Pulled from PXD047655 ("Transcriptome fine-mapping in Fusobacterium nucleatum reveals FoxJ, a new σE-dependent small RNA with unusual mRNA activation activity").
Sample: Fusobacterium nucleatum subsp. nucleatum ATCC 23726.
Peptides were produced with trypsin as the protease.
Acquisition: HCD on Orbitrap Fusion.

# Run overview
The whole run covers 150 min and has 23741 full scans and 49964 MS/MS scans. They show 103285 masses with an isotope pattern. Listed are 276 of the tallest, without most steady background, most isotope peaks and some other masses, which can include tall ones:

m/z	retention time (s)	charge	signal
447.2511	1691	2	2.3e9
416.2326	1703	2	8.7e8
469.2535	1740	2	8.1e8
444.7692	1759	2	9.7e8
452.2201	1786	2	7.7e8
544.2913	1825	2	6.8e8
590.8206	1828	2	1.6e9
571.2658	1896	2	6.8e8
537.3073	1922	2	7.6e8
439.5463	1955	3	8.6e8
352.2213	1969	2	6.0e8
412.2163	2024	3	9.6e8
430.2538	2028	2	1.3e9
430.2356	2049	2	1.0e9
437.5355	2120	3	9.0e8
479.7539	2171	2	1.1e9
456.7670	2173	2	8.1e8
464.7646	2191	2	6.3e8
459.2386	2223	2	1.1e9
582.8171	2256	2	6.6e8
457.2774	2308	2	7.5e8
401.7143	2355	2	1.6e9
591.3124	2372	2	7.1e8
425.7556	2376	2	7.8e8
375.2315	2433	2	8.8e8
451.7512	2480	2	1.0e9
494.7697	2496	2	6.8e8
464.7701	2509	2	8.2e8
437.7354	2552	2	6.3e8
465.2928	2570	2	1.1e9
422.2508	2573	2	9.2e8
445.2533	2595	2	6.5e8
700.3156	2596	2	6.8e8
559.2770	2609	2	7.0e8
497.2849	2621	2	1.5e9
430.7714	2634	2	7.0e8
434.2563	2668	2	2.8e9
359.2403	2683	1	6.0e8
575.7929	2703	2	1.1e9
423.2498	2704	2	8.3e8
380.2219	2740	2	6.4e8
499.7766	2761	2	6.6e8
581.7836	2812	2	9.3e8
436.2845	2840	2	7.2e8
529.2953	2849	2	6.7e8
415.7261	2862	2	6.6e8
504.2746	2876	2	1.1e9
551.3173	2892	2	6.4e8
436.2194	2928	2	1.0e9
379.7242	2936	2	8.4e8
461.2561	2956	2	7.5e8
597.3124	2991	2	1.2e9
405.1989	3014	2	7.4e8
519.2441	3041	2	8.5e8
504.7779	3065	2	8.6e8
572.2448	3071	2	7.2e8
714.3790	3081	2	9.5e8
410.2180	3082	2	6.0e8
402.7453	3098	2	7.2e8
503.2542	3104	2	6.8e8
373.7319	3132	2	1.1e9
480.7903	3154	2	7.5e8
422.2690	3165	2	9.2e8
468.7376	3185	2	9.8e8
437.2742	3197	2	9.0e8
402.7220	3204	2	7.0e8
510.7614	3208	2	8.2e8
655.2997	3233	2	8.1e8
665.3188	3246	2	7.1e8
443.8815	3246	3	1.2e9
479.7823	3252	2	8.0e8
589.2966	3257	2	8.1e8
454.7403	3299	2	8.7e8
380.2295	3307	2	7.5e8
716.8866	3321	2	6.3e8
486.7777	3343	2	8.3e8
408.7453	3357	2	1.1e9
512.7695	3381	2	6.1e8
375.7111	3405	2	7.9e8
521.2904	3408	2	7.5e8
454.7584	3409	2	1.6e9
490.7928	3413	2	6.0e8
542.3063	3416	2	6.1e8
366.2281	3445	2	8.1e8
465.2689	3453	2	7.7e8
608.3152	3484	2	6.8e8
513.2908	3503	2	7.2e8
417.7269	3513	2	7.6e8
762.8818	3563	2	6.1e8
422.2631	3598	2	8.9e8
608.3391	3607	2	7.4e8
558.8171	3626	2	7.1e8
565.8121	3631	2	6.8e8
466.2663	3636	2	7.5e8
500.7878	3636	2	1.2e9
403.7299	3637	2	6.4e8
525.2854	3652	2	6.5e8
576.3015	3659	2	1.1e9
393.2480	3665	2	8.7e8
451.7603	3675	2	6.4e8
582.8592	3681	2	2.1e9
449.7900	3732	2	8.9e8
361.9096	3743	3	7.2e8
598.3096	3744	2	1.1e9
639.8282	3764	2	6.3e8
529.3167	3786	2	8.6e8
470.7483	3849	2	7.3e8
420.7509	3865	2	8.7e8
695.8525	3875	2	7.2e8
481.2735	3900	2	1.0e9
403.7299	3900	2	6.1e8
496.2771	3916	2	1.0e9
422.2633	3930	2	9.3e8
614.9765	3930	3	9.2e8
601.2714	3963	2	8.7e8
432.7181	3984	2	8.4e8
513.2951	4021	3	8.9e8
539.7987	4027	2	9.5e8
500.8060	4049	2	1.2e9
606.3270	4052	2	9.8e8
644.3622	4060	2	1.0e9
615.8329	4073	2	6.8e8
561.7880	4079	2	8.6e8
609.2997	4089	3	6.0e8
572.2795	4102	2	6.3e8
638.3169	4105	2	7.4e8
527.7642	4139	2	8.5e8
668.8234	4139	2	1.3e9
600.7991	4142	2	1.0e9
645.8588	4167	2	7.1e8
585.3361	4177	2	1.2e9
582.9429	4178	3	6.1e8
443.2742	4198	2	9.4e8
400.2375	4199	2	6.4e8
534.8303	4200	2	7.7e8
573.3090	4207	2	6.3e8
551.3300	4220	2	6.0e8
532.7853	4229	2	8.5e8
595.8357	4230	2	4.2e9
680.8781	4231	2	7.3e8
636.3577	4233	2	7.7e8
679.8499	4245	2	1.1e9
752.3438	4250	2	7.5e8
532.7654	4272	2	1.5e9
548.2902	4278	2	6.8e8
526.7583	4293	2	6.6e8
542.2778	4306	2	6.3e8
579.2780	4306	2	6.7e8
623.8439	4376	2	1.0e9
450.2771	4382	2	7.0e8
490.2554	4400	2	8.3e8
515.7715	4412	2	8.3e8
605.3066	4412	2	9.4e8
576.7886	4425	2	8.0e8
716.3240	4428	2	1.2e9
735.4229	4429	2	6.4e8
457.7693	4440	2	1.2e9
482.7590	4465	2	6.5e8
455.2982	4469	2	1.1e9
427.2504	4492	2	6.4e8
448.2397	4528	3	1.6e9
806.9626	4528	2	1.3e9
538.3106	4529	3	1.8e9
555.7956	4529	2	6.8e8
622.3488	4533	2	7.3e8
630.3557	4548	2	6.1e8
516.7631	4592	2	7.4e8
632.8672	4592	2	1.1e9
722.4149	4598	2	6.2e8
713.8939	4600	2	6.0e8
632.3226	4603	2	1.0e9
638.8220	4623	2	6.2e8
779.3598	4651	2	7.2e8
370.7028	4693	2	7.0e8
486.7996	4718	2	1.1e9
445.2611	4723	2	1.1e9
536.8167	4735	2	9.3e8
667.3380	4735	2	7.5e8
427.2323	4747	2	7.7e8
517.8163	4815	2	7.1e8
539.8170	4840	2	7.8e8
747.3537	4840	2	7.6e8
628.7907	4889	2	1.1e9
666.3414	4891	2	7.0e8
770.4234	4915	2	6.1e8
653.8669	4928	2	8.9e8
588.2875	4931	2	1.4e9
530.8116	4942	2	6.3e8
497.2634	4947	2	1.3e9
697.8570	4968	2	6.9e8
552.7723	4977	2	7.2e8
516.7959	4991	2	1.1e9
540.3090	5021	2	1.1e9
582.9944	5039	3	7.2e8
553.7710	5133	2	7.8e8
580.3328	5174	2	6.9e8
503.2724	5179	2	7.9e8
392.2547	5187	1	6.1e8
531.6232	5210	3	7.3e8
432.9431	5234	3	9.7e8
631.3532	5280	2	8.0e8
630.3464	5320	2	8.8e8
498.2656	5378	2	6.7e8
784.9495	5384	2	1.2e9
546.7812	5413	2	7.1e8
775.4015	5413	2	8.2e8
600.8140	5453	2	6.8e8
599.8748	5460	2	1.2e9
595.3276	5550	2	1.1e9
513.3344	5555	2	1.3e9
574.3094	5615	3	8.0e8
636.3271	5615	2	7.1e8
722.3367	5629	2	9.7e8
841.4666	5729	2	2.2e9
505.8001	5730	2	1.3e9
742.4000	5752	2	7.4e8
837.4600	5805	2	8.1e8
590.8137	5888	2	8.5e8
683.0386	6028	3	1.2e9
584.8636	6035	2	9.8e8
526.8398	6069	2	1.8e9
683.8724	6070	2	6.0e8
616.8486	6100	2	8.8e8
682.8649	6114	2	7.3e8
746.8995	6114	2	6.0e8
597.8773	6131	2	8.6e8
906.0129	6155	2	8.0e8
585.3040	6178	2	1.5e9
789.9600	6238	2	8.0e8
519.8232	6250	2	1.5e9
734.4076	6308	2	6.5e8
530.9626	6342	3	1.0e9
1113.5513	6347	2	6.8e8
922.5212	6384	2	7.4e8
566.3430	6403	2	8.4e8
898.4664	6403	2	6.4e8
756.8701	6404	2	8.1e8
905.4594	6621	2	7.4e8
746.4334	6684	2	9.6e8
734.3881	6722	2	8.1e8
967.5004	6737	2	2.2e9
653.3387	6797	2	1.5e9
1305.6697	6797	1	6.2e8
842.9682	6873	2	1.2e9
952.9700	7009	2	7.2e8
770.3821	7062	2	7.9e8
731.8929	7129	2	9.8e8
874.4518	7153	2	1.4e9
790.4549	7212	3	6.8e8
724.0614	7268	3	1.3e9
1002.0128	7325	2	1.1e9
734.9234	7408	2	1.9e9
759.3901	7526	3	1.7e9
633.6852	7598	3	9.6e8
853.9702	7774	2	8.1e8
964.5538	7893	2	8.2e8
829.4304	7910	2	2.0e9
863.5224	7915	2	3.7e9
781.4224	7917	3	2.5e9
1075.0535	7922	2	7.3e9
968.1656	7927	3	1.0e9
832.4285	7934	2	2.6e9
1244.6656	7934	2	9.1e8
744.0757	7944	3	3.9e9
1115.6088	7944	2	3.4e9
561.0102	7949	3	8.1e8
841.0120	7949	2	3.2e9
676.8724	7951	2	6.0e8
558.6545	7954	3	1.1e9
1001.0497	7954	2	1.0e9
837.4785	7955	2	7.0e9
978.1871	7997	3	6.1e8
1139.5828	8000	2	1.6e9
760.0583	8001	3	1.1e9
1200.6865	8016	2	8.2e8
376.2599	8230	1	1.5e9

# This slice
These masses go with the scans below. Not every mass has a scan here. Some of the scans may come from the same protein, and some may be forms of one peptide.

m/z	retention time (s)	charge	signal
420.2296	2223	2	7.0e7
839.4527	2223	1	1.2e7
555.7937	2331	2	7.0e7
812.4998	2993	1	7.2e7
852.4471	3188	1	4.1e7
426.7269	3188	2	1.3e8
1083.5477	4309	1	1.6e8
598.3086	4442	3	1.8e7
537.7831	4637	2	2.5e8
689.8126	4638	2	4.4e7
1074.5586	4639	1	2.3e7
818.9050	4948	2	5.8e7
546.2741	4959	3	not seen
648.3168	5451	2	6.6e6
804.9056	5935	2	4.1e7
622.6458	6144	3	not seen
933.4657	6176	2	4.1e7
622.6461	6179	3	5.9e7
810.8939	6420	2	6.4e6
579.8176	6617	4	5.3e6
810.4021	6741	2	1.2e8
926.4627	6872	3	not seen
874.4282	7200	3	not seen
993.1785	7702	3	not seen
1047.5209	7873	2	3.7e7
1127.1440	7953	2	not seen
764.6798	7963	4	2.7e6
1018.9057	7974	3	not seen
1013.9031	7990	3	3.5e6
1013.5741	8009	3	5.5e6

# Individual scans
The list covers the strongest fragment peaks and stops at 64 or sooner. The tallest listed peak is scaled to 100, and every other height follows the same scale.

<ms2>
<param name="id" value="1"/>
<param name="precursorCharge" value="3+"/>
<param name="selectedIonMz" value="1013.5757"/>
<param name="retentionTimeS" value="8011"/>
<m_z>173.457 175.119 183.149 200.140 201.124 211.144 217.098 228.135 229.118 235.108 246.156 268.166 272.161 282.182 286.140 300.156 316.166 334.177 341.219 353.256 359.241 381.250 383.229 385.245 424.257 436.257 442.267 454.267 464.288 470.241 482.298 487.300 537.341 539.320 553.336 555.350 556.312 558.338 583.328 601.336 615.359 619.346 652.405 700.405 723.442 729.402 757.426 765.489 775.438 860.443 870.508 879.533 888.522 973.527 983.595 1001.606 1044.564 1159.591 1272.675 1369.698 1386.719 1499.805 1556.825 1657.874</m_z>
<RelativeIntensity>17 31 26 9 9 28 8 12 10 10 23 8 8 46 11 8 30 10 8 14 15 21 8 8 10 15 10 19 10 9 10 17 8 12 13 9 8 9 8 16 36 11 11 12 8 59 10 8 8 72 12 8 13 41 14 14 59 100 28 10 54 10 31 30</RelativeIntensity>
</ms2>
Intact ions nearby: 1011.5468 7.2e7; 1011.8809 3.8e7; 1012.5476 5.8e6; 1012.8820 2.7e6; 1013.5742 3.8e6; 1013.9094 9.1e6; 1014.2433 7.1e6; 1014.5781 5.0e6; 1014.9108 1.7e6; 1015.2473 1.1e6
Matched peaks:
175.119: y1 +R
246.156: y2 +A
359.241: y3 +I
487.300: y4 +Q
558.338: y5 +A
615.359: y6 +G
729.402: y7 +N
860.443: y8 +M
973.527: y9 +L
1044.564: y10 +A
1159.591: y11 +D
1272.675: y12 +I
1386.719: y13 +N
1499.805: y14 +I
1556.825: y15 +G
1657.874: y16 +T
235.108: b2 +FS
334.177: b3 +V
619.346: b6 +LTA
775.438: b8 +VG
888.522: b9 +L
1001.606: b10 +L
1369.698: y13-NH3
217.098: b2-H2O
316.166: b3-H2O
601.336: b6-H2O
700.405: b7-H2O
757.426: b8-H2O
870.508: b9-H2O
983.595: b10-H2O
183.149: internal LP-CO
200.140: internal IN-CO
201.124: internal VT
211.144: internal LP
228.135: internal IN
229.118: internal ID
272.161: internal TAV
282.182: internal PIA
300.156: internal IDA
341.219: internal INI
381.250: internal GLLP
385.245: internal VLTA
482.298: internal PIAVT
539.320: internal PIAVTG
Suggested sequence: FSVLTAVGLLPIAVTGINIDALMNGAQIAR
Confidence in the match: high, 99%

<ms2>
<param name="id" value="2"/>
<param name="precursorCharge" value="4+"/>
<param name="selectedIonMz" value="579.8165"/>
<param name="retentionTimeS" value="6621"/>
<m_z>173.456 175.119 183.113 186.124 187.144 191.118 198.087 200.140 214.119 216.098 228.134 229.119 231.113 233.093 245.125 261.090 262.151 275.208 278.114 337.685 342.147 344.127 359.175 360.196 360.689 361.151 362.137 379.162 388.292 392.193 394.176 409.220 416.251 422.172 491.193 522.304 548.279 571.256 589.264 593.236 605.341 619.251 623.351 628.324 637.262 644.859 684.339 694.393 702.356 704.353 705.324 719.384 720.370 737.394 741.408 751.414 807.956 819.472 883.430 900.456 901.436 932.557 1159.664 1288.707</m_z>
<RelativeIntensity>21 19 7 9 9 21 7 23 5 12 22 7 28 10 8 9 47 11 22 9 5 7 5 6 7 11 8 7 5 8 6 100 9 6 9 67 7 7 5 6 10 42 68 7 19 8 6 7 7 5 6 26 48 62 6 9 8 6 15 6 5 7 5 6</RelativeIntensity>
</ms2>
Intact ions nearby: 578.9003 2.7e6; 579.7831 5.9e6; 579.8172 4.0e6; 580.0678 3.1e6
Matched peaks:
275.208: y2 +KK
388.292: y3 +I
1159.664: y10
1288.707: y11 +E
644.859: y11²⁺
694.393: y12²⁺ +V
751.414: y13²⁺ +N
807.956: y14²⁺ +L
228.134: b2 +NL
359.175: b3 +M
589.264: b5 +ET
342.147: b3-NH3
571.256: b5-H2O
684.339: b6-H2O
200.140: a2
Suggested sequence: NLMETILNVENSDKDIVIKK
Confidence in the match: fairly high, 90%

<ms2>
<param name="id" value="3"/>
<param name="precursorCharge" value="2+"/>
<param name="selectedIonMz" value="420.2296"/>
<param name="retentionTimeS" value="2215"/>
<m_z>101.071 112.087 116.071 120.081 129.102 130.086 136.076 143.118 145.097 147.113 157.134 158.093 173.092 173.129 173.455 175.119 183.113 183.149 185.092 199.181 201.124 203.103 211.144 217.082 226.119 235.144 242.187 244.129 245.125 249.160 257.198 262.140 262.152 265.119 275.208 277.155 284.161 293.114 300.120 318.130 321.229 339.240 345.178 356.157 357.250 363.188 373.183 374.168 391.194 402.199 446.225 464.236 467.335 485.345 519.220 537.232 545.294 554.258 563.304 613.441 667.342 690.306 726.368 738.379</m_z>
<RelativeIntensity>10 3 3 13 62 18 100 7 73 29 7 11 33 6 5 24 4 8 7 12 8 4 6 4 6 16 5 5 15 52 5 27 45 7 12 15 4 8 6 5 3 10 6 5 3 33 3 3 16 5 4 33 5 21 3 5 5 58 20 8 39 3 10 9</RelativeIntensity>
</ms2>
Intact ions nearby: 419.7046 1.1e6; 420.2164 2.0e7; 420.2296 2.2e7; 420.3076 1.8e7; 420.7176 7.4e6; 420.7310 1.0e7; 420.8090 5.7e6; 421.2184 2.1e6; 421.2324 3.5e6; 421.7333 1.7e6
Matched peaks:
147.113: y1 +K
262.140: y2 +D
363.188: y3 +T
464.236: y4 +T
563.304: y5 +V
726.368: y6 +Y
277.155: b2 +IY
129.102: y1-H2O
130.086: y1-NH3
244.129: y2-H2O
345.178: y3-H2O
446.225: y4-H2O
545.294: y5-H2O
249.160: a2
300.120: internal TTD-H2O
318.130: internal TTD
136.076: immonium Y
Suggested sequence: IYVTTDK
Confidence in the match: high, 99%
Apparently also in the isolation window: TAIYESR, 2+, precursor 420.22. Ions: b2 173.092, y1 175.119, y2 262.152, y3 391.194, y4 554.258, y5 667.342, y6 738.379

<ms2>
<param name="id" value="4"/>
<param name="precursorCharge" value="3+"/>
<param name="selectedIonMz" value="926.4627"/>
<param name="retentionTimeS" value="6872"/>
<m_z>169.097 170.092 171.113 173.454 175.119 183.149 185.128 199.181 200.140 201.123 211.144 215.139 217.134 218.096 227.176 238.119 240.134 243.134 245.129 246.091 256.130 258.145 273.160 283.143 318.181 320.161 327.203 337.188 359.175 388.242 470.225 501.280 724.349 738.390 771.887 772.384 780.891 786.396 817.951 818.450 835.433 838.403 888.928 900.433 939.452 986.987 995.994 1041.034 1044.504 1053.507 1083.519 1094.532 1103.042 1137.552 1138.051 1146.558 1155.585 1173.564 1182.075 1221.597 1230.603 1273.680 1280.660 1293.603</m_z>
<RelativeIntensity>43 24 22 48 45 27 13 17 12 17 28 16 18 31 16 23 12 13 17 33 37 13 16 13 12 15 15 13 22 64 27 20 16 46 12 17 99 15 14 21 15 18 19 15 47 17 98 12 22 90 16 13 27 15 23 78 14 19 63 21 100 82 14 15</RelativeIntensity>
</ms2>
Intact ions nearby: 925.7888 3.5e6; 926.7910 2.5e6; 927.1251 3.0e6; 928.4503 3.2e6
Matched peaks:
175.119: y1 +R
388.242: y3 +GR
724.349: y12²⁺
780.891: y13²⁺ +L
838.403: y14²⁺ +D
888.928: y15²⁺ +T
939.452: y16²⁺ +T
995.994: y17²⁺ +L
1053.507: y18²⁺ +D
1103.042: y19²⁺ +V
1146.558: y20²⁺ +S
1182.075: y21²⁺ +A
1230.603: y22²⁺ +P
171.113: b2 +GI
318.181: b3 +F
1138.051: b21²⁺
243.134: y4-H2O²⁺
1293.603: y11-NH3
771.887: y13-H2O²⁺
772.384: y13-NH3²⁺
986.987: y17-H2O²⁺
1044.504: y18-H2O²⁺
1094.532: y19-NH3²⁺
1137.552: y20-H2O²⁺
1173.564: y21-NH3²⁺
1221.597: y22-H2O²⁺
169.097: internal PA
215.139: internal LT
217.134: internal FP-CO
238.119: internal PAS-H2O
240.134: internal ASV-H2O
245.129: internal FP
256.130: internal PAS
258.145: internal ASV
470.225: internal PASVD
Suggested sequence: GIFPASVDLTTDLHSMGQYIQDGRR
Confidence in the match: high, 99%

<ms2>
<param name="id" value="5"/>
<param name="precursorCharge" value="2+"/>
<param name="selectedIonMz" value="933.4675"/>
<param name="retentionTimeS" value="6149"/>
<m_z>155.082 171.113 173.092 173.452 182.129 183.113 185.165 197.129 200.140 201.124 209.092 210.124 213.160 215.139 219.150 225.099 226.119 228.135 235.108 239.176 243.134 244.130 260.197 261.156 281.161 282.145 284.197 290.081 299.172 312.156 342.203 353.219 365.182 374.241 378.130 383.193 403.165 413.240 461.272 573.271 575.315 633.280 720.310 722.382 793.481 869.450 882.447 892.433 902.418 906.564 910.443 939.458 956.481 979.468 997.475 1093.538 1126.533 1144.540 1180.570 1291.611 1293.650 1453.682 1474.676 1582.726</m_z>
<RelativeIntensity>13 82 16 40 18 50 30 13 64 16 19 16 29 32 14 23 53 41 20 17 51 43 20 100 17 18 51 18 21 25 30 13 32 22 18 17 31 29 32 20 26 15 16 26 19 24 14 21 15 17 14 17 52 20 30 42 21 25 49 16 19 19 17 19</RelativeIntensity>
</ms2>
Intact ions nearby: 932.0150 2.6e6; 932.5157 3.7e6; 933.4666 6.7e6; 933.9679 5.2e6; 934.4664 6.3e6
Matched peaks:
261.156: y2 +NK
374.241: y3 +L
461.272: y4 +S
575.315: y5 +N
722.382: y6 +F
869.450: y7 +F
956.481: y8 +S
1093.538: y9 +H
1180.570: y10 +S
1293.650: y11 +L
1453.682: y12 +C[+57.0215]
1582.726: y13 +E
171.113: b2 +AV
284.197: b3 +I
413.240: b4 +E
573.271: b5 +C[+57.0215]
910.443: b8 +LSH
997.475: b9 +S
1144.540: b10 +F
1291.611: b11 +F
244.130: y2-NH3
939.458: y8-NH3
892.433: b8-H2O
979.468: b9-H2O
1126.533: b10-H2O
1474.676: b13-H2O
882.447: a8
183.113: internal LS-H2O
185.165: internal VI-CO
200.140: internal LN-CO
201.124: internal LS
213.160: internal VI
215.139: internal IE-CO
225.099: internal SH
228.135: internal LN
235.108: internal SF
243.134: internal IE
290.081: internal EC[+57.0215]
342.203: internal VIE
403.165: internal IEC[+57.0215]
Suggested sequence: AVIEC[+57.0215]LSHSFFNSLNK
Confidence in the match: high, 99%

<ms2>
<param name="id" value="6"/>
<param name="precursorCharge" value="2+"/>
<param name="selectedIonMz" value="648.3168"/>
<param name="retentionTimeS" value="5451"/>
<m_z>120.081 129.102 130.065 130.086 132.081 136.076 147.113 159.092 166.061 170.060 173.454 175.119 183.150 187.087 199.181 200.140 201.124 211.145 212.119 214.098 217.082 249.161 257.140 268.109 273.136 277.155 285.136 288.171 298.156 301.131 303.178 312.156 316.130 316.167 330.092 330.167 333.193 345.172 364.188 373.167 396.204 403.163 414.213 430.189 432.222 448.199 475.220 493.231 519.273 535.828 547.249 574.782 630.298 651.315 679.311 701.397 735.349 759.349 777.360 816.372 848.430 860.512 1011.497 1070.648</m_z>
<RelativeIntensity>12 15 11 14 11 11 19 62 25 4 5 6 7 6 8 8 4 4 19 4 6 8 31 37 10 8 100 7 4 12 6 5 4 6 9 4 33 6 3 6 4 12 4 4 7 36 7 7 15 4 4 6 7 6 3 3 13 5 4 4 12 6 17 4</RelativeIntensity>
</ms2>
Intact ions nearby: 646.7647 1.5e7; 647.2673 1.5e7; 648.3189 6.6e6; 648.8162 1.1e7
Matched peaks:
147.113: y1 +K
333.193: y2 +W
519.273: y3 +W
735.349: y5 +SE
848.430: y6 +I
1011.497: y7 +Y
574.782: y8²⁺ +H
285.136: b2 +FH
448.199: b3 +Y
777.360: b6 +ISE
129.102: y1-H2O
130.086: y1-NH3
316.167: y2-NH3
430.189: b3-H2O
759.349: b6-H2O
257.140: a2
201.124: internal IS
217.082: internal SE
249.161: internal YI-CO
273.136: internal HY-CO
277.155: internal YI
301.131: internal HY
312.156: internal ISE-H2O
316.130: internal EW
330.167: internal ISE
345.172: internal WW-CO
364.188: internal YIS
373.167: internal WW
403.163: internal SEW
414.213: internal HYI
493.231: internal YISE
120.081: immonium F
136.076: immonium Y
159.092: immonium W
Suggested sequence: FHYISEWWK
Confidence in the match: high, 99%

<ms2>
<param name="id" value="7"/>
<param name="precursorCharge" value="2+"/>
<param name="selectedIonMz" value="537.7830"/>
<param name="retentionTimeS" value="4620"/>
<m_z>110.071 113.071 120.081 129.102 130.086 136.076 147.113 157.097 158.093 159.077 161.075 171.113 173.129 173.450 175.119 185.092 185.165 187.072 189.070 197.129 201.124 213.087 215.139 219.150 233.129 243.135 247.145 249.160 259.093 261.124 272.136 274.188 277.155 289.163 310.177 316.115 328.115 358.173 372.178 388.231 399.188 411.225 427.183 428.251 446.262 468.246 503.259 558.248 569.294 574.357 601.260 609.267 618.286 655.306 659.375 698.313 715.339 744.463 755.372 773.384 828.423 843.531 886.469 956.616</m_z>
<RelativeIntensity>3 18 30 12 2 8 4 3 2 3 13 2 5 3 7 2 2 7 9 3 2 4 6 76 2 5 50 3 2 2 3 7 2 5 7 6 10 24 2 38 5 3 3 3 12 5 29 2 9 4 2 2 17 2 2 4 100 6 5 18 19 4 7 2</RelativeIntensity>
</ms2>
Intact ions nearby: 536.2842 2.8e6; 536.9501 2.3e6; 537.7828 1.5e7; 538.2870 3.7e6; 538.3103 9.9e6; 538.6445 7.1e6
Matched peaks:
175.119: y1 +R
289.163: y3 +GG
388.231: y4 +V
503.259: y5 +D
618.286: y6 +D
715.339: y7 +P
358.173: y7²⁺
828.423: y8 +I
247.145: b2 +FV
158.093: y1-NH3
272.136: y3-NH3
601.260: y6-NH3
698.313: y7-NH3
219.150: a2
129.102: internal VG-CO
157.097: internal VG
185.092: internal PD-CO
213.087: internal PD
328.115: internal PDD
427.183: internal PDDV
120.081: immonium F
Suggested sequence: FVIPDDVGGR
Confidence in the match: high, 99%
Apparently also in the isolation window: GMLGFTGTYK, 2+, precursor 537.77. Ions: y1 147.113, b2 189.070, y2 310.177, y3 411.225, y4 468.246, y5 569.294, y7 773.384, y8 886.469

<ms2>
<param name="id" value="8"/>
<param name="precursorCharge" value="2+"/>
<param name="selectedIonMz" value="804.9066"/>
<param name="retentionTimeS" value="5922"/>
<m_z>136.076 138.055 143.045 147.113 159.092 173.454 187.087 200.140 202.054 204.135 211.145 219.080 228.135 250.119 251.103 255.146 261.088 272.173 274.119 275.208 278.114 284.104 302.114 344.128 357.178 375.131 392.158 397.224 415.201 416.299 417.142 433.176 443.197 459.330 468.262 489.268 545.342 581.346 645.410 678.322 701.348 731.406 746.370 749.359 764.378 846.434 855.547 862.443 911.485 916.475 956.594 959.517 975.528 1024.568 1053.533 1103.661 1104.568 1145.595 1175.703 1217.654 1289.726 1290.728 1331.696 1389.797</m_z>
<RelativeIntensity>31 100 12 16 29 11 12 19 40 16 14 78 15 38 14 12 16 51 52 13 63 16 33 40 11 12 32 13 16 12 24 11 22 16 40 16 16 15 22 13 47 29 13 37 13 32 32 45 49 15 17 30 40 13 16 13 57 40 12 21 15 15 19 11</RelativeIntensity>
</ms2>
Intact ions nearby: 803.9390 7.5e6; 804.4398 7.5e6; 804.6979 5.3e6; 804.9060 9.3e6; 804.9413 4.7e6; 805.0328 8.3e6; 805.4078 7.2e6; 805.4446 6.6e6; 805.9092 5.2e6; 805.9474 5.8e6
Matched peaks:
272.173: y2 +PR
678.322: y5 +NYE
749.359: y6 +A
862.443: y7 +L
975.528: y8 +I
1104.568: y9 +E
1217.654: y10 +I
1331.696: y11 +N
278.114: b2 +NY
392.158: b3 +N
255.146: y2-NH3
261.088: b2-NH3
375.131: b3-NH3
250.119: a2
357.178: internal NIE
136.076: immonium Y
Suggested sequence: NYNIEILANYEPR
Confidence in the match: high, 99%
Apparently also in the isolation window: AM[+15.9949]VDAFTPIWALKK, 2+, precursor 803.94. Ions: y1 147.113, b2 219.080, y2 275.208, b4 433.176, y4 459.330, y5 645.410, y7 855.547, y8 956.594, y9 1103.661, y11 1289.726

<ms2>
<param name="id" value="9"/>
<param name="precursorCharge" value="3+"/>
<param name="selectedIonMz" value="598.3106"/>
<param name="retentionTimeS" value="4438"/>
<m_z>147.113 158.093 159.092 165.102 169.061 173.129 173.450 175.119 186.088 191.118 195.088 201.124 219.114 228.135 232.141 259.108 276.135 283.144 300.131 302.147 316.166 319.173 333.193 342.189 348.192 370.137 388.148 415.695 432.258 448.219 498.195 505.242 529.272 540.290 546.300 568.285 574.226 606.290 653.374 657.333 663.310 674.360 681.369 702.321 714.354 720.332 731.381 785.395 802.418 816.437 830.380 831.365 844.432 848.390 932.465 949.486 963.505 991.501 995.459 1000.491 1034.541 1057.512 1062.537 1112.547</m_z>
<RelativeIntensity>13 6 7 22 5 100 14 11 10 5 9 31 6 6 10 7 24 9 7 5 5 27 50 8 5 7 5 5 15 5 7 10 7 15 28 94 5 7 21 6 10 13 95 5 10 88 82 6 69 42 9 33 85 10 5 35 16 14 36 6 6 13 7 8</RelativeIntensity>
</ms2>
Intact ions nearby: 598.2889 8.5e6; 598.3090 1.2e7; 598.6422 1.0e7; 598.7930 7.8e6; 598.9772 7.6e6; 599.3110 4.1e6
Matched peaks:
175.119: y1 +R
232.141: y2 +G
319.173: y3 +S
432.258: y4 +I
546.300: y5 +N
674.360: y6 +Q
731.381: y7 +G
802.418: y8 +A
949.486: y9 +F
1112.547: y10 +Y
342.189: b3 +RNA
568.285: b5 +PE
681.369: b6 +I
844.432: b7 +Y
991.501: b8 +F
1062.537: b9 +A
158.093: y1-NH3
302.147: y3-NH3
529.272: y5-NH3
657.333: y6-NH3
714.354: y7-NH3
785.395: y8-NH3
932.465: y9-NH3
276.135: b5-NH3²⁺
540.290: a5
653.374: a6
816.437: a7
963.505: a8
1034.541: a9
186.088: internal NA
191.118: internal FA-CO
219.114: internal FA
228.135: internal NI
300.131: internal GQN
Suggested sequence: RNAPEIYFAGQNISGR
Confidence in the match: low, 50%
Not ruled out: RNAPEIYFAGQNLSGR (low, 50%)
Apparently also in the isolation window: SIFQGGTGDWK, 2+, precursor 598.29. Ions: y1 147.113, b2 201.124, y2 333.193, b3 348.192, y3 448.219, y4 505.242, y5 606.290, y6 663.310, y7 720.332, y8 848.390, y9 995.459

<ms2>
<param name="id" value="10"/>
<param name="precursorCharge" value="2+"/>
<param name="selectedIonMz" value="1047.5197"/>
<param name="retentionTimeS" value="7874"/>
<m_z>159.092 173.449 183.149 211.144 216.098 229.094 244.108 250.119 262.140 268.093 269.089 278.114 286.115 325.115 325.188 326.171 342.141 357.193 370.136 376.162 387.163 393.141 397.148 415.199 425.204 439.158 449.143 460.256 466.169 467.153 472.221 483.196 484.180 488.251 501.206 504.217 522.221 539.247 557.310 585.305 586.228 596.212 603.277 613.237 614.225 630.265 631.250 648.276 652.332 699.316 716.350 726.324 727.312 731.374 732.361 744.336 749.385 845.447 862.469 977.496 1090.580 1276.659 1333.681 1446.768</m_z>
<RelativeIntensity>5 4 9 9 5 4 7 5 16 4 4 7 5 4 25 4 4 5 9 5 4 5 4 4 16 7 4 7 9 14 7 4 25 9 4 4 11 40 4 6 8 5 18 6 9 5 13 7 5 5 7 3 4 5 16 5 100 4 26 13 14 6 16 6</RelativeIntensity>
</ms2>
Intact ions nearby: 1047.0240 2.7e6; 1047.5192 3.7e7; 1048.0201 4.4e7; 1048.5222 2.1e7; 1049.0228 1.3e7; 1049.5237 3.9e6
Matched peaks:
262.140: y2 +DK
425.204: y3 +Y
539.247: y4 +N
652.332: y5 +I
749.385: y6 +P
862.469: y7 +L
977.496: y8 +D
1090.580: y9 +L
1276.659: y10 +W
1333.681: y11 +G
1446.768: y12 +L
216.098: b3 +SGA
387.163: b5 +GN
501.206: b6 +N
648.276: b7 +F
522.221: y4-NH3
731.374: y6-H2O
732.361: y6-NH3
845.447: y7-NH3
370.136: b5-NH3
483.196: b6-H2O
484.180: b6-NH3
630.265: b7-H2O
631.250: b7-NH3
744.336: b8-NH3
183.149: internal LP-CO
211.144: internal LP
229.094: internal NN
244.108: internal GW
250.119: internal NY-CO
278.114: internal NY
286.115: internal GNN
325.188: internal PIN
326.171: internal DLP
357.193: internal LGW
376.162: internal NNF
393.141: internal NYD
415.199: internal WLD
472.221: internal GWLD
488.251: internal PINY
603.277: internal PINYD
159.092: immonium W
Suggested sequence: SGAGNNFLGWLDLPINYDK
Confidence in the match: high, 99%

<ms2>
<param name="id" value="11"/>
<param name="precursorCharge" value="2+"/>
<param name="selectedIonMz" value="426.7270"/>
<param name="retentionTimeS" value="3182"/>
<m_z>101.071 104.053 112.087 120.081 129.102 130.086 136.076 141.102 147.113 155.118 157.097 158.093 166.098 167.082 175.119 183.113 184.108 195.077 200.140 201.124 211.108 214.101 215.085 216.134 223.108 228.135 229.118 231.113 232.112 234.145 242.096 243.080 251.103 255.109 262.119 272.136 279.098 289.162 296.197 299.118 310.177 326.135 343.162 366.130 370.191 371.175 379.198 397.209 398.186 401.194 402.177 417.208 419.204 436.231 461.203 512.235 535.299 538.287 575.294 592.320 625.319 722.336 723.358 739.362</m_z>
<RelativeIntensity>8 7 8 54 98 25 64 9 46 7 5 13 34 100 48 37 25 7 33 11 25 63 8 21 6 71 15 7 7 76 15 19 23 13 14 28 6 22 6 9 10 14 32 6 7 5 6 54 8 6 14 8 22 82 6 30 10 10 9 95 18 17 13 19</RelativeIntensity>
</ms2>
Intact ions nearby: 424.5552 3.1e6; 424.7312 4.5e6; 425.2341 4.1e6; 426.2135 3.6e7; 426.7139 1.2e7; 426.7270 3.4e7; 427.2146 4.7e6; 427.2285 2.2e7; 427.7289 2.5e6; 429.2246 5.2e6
Matched peaks:
147.113: y1 +K
234.145: y2 +S
397.209: y3 +Y
512.235: y4 +D
625.319: y5 +L
739.362: y6 +N
228.135: b2 +IN
129.102: y1-H2O
130.086: y1-NH3
216.134: y2-H2O
379.198: y3-H2O
722.336: y6-NH3
211.108: b2-NH3
200.140: a2
343.162: internal NLD
366.130: internal DYS
136.076: immonium Y
Suggested sequence: INLDYSK
Confidence in the match: fairly high, 85%
Not ruled out: LNIDYSK (very low, 10%)
Apparently also in the isolation window: QMGVFNR, 2+, precursor 426.21. Ions: y1 175.119, y2 289.162, y3 436.231, y4 535.299, y5 592.320, y6 723.358

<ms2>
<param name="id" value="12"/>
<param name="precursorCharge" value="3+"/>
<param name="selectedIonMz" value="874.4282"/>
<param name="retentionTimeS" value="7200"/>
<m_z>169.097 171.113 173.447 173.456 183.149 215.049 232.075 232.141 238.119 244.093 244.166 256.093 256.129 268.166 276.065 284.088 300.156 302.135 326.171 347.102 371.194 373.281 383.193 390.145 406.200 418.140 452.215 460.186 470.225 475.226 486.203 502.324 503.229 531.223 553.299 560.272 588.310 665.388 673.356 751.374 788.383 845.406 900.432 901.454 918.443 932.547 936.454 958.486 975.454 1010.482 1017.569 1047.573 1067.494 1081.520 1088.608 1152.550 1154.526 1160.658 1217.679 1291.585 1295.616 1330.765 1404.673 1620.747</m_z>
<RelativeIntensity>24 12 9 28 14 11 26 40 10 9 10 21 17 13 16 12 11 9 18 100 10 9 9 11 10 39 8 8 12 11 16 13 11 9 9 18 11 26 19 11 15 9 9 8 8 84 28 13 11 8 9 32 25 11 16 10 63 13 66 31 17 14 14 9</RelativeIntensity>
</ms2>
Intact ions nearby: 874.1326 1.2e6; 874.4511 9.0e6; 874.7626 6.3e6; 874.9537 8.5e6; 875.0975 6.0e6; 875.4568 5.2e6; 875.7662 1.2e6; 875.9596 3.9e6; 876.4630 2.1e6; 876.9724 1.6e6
Relative to scan 4, this peptide measures about 156.10 Da lighter. The peaks in common include that scan's b2. Shifted by that mass, divided by the ion's charge: that scan's y3 to 232.141 (y2 here), y18²⁺ to 975.454 (y17²⁺ here), y22²⁺ to 1152.550 (y21²⁺ here).
Matched peaks:
232.141: y2 +GR
475.226: y4 +QD
238.119: y4²⁺
588.310: y5 +I
751.374: y6 +Y
936.454: y8 +GQ
1067.494: y9 +M
1154.526: y10 +S
1291.585: y11 +H
1404.673: y12 +L
1620.747: y14 +TD
975.454: y17²⁺ +DLT
1152.550: y21²⁺
171.113: b2 +GI
918.443: y8-H2O
256.129: internal PAS
302.135: internal SVD
470.225: internal PASVD
Suggested sequence: GIFPASVDLTTDLHSMGQYIQDGR
Confidence in the match: high, 99%
Apparently also in the isolation window: AC[+57.0215]DALGLDPAVYELLK, 2+, precursor 874.45. Ions: b2 232.075, b3 347.102, y3 373.281, b4 418.140, y4 502.324, b5 531.223, y5 665.388, y8 932.547, y9 1047.573, y10 1160.658, y11 1217.679, y12 1330.765

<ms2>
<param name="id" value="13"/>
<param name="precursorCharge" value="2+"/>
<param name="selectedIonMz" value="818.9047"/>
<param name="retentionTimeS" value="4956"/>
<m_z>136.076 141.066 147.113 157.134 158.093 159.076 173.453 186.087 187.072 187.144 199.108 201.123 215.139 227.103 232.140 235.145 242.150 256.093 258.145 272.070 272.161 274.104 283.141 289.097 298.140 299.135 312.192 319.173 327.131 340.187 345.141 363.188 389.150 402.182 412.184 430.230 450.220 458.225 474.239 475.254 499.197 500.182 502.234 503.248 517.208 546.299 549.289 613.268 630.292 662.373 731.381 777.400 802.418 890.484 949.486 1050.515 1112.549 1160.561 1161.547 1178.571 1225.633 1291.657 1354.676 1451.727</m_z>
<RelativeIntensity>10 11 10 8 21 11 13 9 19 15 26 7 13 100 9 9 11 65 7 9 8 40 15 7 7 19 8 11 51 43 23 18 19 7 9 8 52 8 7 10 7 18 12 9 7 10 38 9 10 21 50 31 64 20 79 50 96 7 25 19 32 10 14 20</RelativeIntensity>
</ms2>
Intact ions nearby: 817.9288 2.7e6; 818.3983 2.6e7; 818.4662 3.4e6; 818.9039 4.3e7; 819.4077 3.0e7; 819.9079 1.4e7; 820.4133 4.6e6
Matched peaks:
232.140: y2 +GR
319.173: y3 +S
546.299: y5 +NI
731.381: y7 +GQ
802.418: y8 +A
949.486: y9 +F
1112.549: y10 +Y
1225.633: y11 +I
1354.676: y12 +E
1451.727: y13 +P
186.087: b2 +NA
283.141: b3 +P
412.184: b4 +E
158.093: a2
258.145: internal ISG
298.140: internal APE
340.187: internal PEI
503.248: internal PEIY
136.076: immonium Y
Suggested sequence: NAPEIYFAGQNISGR
Confidence in the match: low, 50%
Not ruled out: NAPEIYFAGQNLSGR (low, 50%)
Apparently also in the isolation window: ADSALQC[+57.0215]IDIVSSEK, 2+, precursor 818.40. Ions: y1 147.113, b2 187.072, b3 274.104, b4 345.141, y3 363.188, y4 450.220, b5 458.225, y5 549.289, y6 662.373, y7 777.400, y8 890.484, y9 1050.515, y10 1178.571, y11 1291.657

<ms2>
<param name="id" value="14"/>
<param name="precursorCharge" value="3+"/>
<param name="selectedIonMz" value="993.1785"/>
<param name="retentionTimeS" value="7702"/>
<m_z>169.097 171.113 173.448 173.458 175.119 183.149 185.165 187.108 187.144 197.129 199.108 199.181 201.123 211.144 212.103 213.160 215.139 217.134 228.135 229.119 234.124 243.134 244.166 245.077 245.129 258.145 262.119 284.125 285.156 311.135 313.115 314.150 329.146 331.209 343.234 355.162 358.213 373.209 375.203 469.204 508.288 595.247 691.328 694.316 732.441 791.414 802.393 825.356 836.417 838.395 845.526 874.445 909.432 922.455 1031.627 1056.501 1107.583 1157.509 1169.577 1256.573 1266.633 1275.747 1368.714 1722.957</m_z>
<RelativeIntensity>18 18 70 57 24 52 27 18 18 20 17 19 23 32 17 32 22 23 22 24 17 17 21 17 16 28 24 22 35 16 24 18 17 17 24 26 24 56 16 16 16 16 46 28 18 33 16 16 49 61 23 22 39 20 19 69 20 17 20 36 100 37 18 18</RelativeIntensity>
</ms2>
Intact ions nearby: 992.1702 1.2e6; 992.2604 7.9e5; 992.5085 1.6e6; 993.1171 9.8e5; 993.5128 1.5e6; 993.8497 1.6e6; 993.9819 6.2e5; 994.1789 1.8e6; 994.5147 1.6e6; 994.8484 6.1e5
Matched peaks:
244.166: y2 +PK
732.441: y6
845.526: y7 +I
1031.627: y9 +SV
1275.747: y11 +PF
171.113: b2 +IG
285.156: b3 +N
1157.509: b11
1256.573: b12 +V
358.213: y6-NH3²⁺
Suggested sequence: IGNFMN[+0.9840]GEVHGVPTFTPFSVIFNVKPK
Confidence in the match: medium, 75%
Not ruled out: none of these (very low, 25%)

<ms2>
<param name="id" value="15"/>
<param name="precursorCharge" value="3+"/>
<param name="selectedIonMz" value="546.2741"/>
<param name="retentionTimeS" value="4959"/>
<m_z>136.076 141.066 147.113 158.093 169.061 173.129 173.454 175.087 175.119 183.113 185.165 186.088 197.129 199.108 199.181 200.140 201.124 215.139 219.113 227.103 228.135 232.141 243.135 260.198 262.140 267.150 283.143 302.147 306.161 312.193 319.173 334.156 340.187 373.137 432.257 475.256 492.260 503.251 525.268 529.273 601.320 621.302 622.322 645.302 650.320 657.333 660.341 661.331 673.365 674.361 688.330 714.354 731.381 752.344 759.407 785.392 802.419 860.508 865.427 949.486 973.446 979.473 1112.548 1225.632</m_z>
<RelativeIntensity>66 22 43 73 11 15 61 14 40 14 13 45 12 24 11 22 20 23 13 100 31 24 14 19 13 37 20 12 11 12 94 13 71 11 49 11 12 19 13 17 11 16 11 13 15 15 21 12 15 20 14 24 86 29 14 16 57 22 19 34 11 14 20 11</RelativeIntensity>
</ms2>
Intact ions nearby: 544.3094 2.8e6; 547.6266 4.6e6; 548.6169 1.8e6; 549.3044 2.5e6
Matched peaks:
175.119: y1 +R
232.141: y2 +G
319.173: y3 +S
432.257: y4 +I
674.361: y6 +QN
731.381: y7 +G
802.419: y8 +A
949.486: y9 +F
1112.548: y10 +Y
1225.632: y11 +I
186.088: b2 +NA
283.143: b3 +P
525.268: b5 +EI
688.330: b6 +Y
302.147: y3-NH3
529.273: y5-NH3
657.333: y6-NH3
714.354: y7-NH3
785.392: y8-NH3
169.061: b2-NH3
158.093: a2
173.129: internal IS-CO
183.113: internal IS-H2O
199.108: internal PE-CO
200.140: internal NI-CO
201.124: internal IS
215.139: internal EI-CO
219.113: internal FA
227.103: internal PE
228.135: internal NI
243.135: internal EI
340.187: internal PEI
503.251: internal PEIY
650.320: internal PEIYF
136.076: immonium Y
Suggested sequence: NAPEIYFAGQNISGR
Confidence in the match: low, 50%
Not ruled out: NAPEIYFAGQNLSGR (low, 50%)

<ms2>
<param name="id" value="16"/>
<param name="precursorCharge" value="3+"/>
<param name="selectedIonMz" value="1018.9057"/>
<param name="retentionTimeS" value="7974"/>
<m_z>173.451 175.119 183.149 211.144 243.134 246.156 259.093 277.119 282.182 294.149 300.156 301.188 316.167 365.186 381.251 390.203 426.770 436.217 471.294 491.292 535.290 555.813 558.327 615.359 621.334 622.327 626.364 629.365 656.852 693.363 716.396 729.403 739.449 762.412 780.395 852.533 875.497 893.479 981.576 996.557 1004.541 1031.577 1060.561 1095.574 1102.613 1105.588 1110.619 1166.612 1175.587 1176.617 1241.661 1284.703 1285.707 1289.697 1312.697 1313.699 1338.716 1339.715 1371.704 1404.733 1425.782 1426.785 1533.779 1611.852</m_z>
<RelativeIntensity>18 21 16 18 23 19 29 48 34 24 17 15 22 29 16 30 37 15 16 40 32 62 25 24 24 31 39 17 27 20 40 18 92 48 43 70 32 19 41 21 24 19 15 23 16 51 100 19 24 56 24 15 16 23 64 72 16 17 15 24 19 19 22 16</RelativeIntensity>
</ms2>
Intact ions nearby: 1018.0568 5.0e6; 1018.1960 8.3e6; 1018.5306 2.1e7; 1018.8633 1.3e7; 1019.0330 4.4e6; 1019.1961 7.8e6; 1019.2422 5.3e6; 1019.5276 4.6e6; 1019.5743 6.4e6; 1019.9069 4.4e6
Relative to scan 1, this peptide measures about 15.99 Da heavier. Shared peaks include that scan's y1, y2, y6 and y7. Shifted by that mass: that scan's y10 to 1060.561, y11 to 1175.587.
Matched peaks:
175.119: y1 +R
246.156: y2 +A
615.359: y6
729.403: y7 +N
1060.561: y10 +ALM[+15.9949]
1175.587: y11 +D
996.557: y10-CH4SO
1338.716: y13-CH4SO
316.167: b3-H2O
1339.715: y13-CH4SO iso1
Suggested sequence: FSVLTAVGLLPIAVTGINIDALM[+15.9949]NGAQIAR
Confidence in the match: low, 60%
Not ruled out: none of these (low, 40%)

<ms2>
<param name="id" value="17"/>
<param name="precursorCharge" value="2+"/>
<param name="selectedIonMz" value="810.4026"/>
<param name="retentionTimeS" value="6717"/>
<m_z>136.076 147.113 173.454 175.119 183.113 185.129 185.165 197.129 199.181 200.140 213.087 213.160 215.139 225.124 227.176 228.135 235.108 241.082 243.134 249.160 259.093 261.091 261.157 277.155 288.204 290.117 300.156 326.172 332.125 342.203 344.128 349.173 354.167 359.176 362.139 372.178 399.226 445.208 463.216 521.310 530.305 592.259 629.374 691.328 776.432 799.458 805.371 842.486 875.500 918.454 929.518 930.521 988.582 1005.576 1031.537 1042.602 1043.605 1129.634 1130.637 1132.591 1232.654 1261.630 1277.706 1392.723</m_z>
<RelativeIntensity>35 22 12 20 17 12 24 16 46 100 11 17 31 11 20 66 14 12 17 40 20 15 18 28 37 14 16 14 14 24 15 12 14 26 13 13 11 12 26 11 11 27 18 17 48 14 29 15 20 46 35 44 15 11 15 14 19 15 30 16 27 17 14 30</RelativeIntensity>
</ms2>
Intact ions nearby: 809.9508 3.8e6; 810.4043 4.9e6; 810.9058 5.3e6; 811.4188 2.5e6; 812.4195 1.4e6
Against scan 2, this peptide measures about 696.45 Da lighter. The peaks in common include that scan's b2 and b3. Moved by the same mass: scan 2's y10 to 463.216 (y4 here), y11 to 592.259 (y5 here).
Matched peaks:
147.113: y1 +K
349.173: y3 +SD
463.216: y4 +N
592.259: y5 +E
691.328: y6 +V
805.371: y7 +N
918.454: y8 +L
1031.537: y9 +I
1132.591: y10 +T
1261.630: y11 +E
228.135: b2 +NL
359.176: b3 +M
445.208: y4-H2O
200.140: a2
344.128: internal MET-H2O
362.139: internal MET
Suggested sequence: NLMETILNVENSDK
Confidence in the match: high, 99%
Apparently also in the isolation window: IIDFSLSNVVNAGIR, 2+, precursor 809.45. Ions: y1 175.119, b2 227.176, y2 288.204, b3 342.203, y5 530.305, y6 629.374, y8 842.486, y9 929.518, y10 1042.602, y11 1129.634

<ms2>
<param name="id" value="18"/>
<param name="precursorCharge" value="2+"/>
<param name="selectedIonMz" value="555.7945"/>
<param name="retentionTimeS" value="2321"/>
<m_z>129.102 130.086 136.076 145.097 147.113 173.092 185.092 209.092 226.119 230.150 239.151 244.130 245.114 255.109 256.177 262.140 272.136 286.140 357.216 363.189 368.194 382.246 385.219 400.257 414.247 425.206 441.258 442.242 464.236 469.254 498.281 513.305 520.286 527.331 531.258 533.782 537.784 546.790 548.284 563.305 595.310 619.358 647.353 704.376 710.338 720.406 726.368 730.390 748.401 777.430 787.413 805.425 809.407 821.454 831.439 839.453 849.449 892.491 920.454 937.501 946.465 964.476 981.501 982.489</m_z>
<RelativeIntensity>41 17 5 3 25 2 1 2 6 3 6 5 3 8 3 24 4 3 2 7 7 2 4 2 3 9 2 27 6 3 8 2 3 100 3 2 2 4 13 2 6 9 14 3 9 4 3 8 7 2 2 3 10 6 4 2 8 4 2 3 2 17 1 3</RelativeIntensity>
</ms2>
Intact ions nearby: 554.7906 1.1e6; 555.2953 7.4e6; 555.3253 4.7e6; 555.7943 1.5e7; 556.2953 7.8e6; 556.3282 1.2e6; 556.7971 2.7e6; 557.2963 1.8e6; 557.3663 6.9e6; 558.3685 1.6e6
Compared with scan 3, the neutral mass is about 271.13 Da heavier. Recurring here: that scan's y1, y2, y3, y4, y5 and y6. Moved by the same mass: that scan's b2 to 548.284 (b4 here).
Matched peaks:
147.113: y1 +K
262.140: y2 +D
363.189: y3 +T
464.236: y4 +T
563.305: y5 +V
726.368: y6 +Y
839.453: y7 +I
498.281: y8²⁺ +R
272.136: b2 +DR
385.219: b3 +I
548.284: b4 +Y
647.353: b5 +V
748.401: b6 +T
849.449: b7 +T
964.476: b8 +D
129.102: y1-H2O
130.086: y1-NH3
244.130: y2-H2O
245.114: y2-NH3
255.109: b2-NH3
368.194: b3-NH3
531.258: b4-NH3
730.390: b6-H2O
831.439: b7-H2O
946.465: b8-H2O
520.286: a4
619.358: a5
720.406: a6
821.454: a7
546.790: parent-H2O²⁺
136.076: immonium Y
Suggested sequence: DRIYVTTDK
Confidence in the match: high, 99%
Apparently also in the isolation window: ATKVDGIYDK, 2+, precursor 555.30. Ions: b2 173.092, b4 400.257, y3 425.206, y5 595.310, y6 710.338, y7 809.407, y8 937.501

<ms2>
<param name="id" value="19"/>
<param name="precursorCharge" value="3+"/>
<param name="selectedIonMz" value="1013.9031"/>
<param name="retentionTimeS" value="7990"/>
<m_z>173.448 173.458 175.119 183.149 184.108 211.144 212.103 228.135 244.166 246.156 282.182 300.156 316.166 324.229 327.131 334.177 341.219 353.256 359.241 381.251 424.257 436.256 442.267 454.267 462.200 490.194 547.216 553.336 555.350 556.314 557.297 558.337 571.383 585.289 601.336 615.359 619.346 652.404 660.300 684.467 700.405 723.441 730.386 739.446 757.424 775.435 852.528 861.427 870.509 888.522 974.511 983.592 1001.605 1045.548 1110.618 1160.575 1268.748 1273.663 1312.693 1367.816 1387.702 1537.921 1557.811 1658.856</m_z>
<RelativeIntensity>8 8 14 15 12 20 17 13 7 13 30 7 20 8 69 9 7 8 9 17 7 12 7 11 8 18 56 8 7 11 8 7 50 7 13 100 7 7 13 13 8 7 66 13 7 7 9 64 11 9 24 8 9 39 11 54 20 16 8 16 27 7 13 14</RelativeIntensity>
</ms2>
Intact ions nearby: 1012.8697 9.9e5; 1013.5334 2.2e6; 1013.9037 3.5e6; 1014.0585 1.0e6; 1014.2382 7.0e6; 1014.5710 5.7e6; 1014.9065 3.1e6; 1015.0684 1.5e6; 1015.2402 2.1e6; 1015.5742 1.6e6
Compared with scan 1, the neutral mass is about 0.98 Da heavier. Recurring here: scan 1's b8, b9, b10, y1, y2, y3, y5 and y6. Moved by the same mass: scan 1's y7 to 730.386, y8 to 861.427, y9 to 974.511, y10 to 1045.548, y11 to 1160.575.
Matched peaks:
175.119: y1 +R
246.156: y2 +A
359.241: y3 +I
558.337: y5 +AQ
615.359: y6 +G
730.386: y7 +N[+0.9840]
861.427: y8 +M
974.511: y9 +L
1045.548: y10 +A
1160.575: y11 +D
1273.663: y12 +I
1387.702: y13 +N
1557.811: y15 +GI
1658.856: y16 +T
334.177: b3 +FSV
619.346: b6 +LTA
775.435: b8 +VG
888.522: b9 +L
1001.605: b10 +L
316.166: b3-H2O
601.336: b6-H2O
700.405: b7-H2O
757.424: b8-H2O
870.509: b9-H2O
983.592: b10-H2O
183.149: internal LP-CO
211.144: internal LP
228.135: internal IN
282.182: internal PIA
300.156: internal IDA
324.229: internal LLP
341.219: internal INI
381.251: internal GLLP
Suggested sequence: FSVLTAVGLLPIAVTGINIDALMN[+0.9840]GAQIAR
Confidence in the match: high, 99%

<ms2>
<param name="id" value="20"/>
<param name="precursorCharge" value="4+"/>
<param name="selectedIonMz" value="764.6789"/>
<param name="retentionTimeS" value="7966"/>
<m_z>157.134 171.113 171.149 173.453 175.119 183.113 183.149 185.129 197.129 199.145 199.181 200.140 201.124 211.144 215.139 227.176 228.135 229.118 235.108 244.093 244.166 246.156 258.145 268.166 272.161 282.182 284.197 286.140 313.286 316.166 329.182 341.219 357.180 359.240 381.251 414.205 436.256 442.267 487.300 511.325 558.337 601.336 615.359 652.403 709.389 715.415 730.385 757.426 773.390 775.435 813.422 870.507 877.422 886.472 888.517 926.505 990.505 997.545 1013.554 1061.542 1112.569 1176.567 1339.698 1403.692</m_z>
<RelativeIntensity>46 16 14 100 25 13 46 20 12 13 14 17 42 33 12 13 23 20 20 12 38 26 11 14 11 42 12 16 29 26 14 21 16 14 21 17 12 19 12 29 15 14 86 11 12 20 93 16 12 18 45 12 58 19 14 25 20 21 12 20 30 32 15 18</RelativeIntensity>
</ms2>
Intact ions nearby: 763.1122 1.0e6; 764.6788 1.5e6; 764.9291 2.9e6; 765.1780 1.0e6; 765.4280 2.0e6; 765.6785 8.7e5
Relative to scan 19, the neutral mass is about 16.00 Da heavier. Recurring here: scan 19's b8, b9, y1, y2, y3, y5, y6 and y7. Shifted by that mass: scan 19's y8 to 877.422, y9 to 990.505, y10 to 1061.542, y11 to 1176.567, y13 to 1403.692.
Matched peaks:
175.119: y1 +R
246.156: y2 +A
359.240: y3 +I
487.300: y4 +Q
558.337: y5 +A
615.359: y6 +G
730.385: y7 +N[+0.9840]
877.422: y8 +M[+15.9949]
990.505: y9 +L
1061.542: y10 +A
1176.567: y11 +D
1403.692: y13 +NI
235.108: b2 +FS
775.435: b8
888.517: b9 +L
357.180: y7-NH3²⁺
813.422: y8-CH4SO
926.505: y9-CH4SO
997.545: y10-CH4SO
1112.569: y11-CH4SO
1339.698: y13-CH4SO
316.166: b3-H2O
601.336: b6-H2O
757.426: b8-H2O
870.507: b9-H2O
228.135: internal AVG
244.093: internal N[+0.9840]GA
258.145: internal VTG
272.161: internal TAV
282.182: internal PIA
284.197: internal GLL
329.182: internal TAVG
341.219: internal INI
381.251: internal GLLP
Suggested sequence: FSVLTAVGLLPIAVTGINIDALM[+15.9949]N[+0.9840]GAQIAR
Confidence in the match: high, 99%

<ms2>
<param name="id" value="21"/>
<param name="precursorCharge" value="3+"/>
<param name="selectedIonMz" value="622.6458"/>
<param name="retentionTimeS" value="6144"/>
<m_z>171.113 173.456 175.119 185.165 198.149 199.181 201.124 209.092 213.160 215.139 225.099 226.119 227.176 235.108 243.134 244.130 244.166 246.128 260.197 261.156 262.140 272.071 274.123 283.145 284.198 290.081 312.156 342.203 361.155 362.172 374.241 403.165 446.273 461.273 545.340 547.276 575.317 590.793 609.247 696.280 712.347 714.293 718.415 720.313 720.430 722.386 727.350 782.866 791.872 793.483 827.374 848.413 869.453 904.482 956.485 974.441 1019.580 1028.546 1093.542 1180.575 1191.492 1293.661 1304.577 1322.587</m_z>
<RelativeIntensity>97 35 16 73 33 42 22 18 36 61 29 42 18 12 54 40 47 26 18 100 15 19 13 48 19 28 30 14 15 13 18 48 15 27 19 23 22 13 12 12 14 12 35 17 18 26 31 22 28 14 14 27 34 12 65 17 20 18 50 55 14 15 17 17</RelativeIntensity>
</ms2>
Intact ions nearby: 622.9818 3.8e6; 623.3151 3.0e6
The same neutral mass as scan 5, in a different charge state and at about the same time. Shared peaks include that scan's y4, y5, y6, y7, y8, y9, y10 and y11.
Matched peaks:
261.156: y2 +NK
374.241: y3 +L
461.273: y4 +S
575.317: y5 +N
722.386: y6 +F
869.453: y7 +F
956.485: y8 +S
1093.542: y9 +H
547.276: y9²⁺
1180.575: y10 +S
590.793: y10²⁺
1293.661: y11 +L
727.350: y12²⁺ +C[+57.0215]
791.872: y13²⁺ +E
848.413: y14²⁺ +I
171.113: b2 +AV
284.198: b3 +I
244.130: y2-NH3
782.866: y13-H2O²⁺
342.203: internal VIE
361.155: internal C[+57.0215]LS
403.165: internal IEC[+57.0215]
Suggested sequence: AVIEC[+57.0215]LSHSFFNSLNK
Confidence in the match: high, 99%

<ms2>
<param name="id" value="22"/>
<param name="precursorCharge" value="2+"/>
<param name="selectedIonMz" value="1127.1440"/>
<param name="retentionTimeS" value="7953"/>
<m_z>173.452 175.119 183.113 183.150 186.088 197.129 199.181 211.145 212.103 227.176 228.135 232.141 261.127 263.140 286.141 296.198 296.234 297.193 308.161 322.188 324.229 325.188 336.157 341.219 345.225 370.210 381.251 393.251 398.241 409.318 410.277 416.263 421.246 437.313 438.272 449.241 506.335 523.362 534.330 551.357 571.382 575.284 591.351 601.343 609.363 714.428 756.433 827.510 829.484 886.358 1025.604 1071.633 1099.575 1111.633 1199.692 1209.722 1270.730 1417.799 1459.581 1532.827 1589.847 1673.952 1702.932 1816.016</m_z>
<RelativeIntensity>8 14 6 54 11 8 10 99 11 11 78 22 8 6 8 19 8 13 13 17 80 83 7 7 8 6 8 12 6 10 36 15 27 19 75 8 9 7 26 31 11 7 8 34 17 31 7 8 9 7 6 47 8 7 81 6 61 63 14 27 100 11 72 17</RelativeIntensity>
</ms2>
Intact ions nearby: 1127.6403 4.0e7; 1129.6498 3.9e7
Matched peaks:
175.119: y1 +R
232.141: y2 +G
345.225: y3 +I
416.263: y4 +A
601.343: y6 +GQ
714.428: y7 +L
827.510: y8 +I
1071.633: y10 +PF
1199.692: y12 +AG
1270.730: y13 +A
1417.799: y14 +F
1532.827: y15 +D
1589.847: y16 +G
1702.932: y17 +L
1816.016: y18 +I
228.135: b2 +IN
325.188: b3 +P
438.272: b4 +L
551.357: b5 +I
1111.633: y11-NH3
308.161: b3-NH3
421.246: b4-NH3
534.330: b5-NH3
297.193: a3
410.277: a4
523.362: a5
183.150: internal PL-CO
186.088: internal GQ
199.181: internal LI-CO
211.145: internal PL
212.103: internal NP
227.176: internal LI
286.141: internal LGD
324.229: internal PLI
370.210: internal LGQA
437.313: internal PLIL
609.363: internal PLILGD
Suggested sequence: INPLILGDFAAGPFILGQAIGR
Confidence in the match: high, 99%

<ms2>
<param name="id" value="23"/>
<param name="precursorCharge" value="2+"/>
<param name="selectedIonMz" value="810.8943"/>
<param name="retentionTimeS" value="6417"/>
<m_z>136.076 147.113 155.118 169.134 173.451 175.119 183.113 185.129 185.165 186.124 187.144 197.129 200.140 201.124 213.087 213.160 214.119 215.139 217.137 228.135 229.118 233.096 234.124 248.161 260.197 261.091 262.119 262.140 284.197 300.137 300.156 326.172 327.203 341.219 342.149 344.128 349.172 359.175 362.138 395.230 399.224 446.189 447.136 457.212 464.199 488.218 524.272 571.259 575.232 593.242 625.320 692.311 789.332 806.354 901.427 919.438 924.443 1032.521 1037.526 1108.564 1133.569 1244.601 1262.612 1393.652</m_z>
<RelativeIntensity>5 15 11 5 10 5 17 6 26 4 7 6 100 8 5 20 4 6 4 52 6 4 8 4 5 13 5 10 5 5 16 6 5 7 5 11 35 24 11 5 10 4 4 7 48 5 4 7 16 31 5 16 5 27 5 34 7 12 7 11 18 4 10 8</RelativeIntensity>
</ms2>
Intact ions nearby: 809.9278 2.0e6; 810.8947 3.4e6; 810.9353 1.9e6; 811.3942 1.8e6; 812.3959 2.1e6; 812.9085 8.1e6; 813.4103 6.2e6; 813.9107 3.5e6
Against scan 17, this peptide measures about 0.98 Da heavier. The peaks in common include that scan's b2, b3, y1 and y3. Shifted by that mass: that scan's y4 to 464.199, y5 to 593.242, y6 to 692.311, y7 to 806.354, y8 to 919.438.
Matched peaks:
147.113: y1 +K
262.140: y2 +D
349.172: y3 +S
464.199: y4 +N[+0.9840]
593.242: y5 +E
692.311: y6 +V
806.354: y7 +N
919.438: y8 +L
1032.521: y9 +I
1133.569: y10 +T
1262.612: y11 +E
1393.652: y12 +M
228.135: b2 +NL
359.175: b3 +M
488.218: b4 +E
446.189: y4-H2O
575.232: y5-H2O
789.332: y7-NH3
901.427: y8-H2O
1244.601: y11-H2O
342.149: b3-NH3
571.259: b5-H2O
200.140: a2
186.124: internal NV-CO
187.144: internal TI-CO
197.129: internal TI-H2O
201.124: internal VE-CO
214.119: internal NV
215.139: internal TI
229.118: internal VE
233.096: internal ME-CO
261.091: internal ME
327.203: internal LNV
341.219: internal ILN
344.128: internal MET-H2O
362.138: internal MET
447.136: internal EN[+0.9840]SD
Suggested sequence: NLMETILNVEN[+0.9840]SDK
Confidence in the match: high, 99%

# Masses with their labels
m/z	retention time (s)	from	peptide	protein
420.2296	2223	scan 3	IYVTTDK	pgi
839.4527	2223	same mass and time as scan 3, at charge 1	IYVTTDK	pgi
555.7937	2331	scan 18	DRIYVTTDK	pgi
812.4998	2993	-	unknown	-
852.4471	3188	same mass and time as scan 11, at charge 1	INLDYSK	pgi
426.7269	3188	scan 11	INLDYSK	pgi
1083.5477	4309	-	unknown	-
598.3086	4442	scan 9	RNAPEIYFAGQNISGR (I or L uncertain)	pgi
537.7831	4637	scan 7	FVIPDDVGGR	pgi
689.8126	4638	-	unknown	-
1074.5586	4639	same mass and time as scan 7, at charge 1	FVIPDDVGGR	pgi
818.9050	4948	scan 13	NAPEIYFAGQNISGR (I or L uncertain)	pgi
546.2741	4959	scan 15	NAPEIYFAGQNISGR (I or L uncertain)	pgi
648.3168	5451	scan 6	FHYISEWWK	pgi
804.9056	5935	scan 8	NYNIEILANYEPR	a variant or close relative of pgi
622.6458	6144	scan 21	AVIEC[+57.0215]LSHSFFNSLNK	pgi
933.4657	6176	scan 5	AVIEC[+57.0215]LSHSFFNSLNK	pgi
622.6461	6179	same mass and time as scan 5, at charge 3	AVIEC[+57.0215]LSHSFFNSLNK	pgi
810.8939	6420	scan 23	NLMETILNVEN[+0.9840]SDK	pgi
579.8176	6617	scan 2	NLMETILNVENSDKDIVIKK	pgi
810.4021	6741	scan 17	NLMETILNVENSDK	pgi
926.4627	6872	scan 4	GIFPASVDLTTDLHSMGQYIQDGRR	pgi
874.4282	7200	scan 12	GIFPASVDLTTDLHSMGQYIQDGR	pgi
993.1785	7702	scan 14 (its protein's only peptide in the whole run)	IGNFMN[+0.9840]GEVHGVPTFTPFSVIFNVKPK (uncertain)	lgt, if the peptide is right (rests on one peptide)
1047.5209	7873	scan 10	SGAGNNFLGWLDLPINYDK	pgi
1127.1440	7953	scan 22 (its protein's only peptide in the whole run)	INPLILGDFAAGPFILGQAIGR	lgt (rests on one peptide)
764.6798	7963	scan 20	FSVLTAVGLLPIAVTGINIDALM[+15.9949]N[+0.9840]GAQIAR	a variant or close relative of pgi
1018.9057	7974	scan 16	FSVLTAVGLLPIAVTGINIDALM[+15.9949]NGAQIAR (uncertain)	a variant or close relative of pgi, if the peptide is right
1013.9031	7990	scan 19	FSVLTAVGLLPIAVTGINIDALMN[+0.9840]GAQIAR	a variant or close relative of pgi
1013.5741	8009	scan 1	FSVLTAVGLLPIAVTGINIDALMNGAQIAR	a variant or close relative of pgi

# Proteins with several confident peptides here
- Scans 1, 2, 3, 4, 5, 6, 7, 8, 9, 10, 11, 12, 13, 15, 17, 18, 19, 20, 21 and 23: 15 peptides of Glucose-6-phosphate isomerase (pgi, Q8RHH5) or of its close relatives. Scan 16 may belong here too.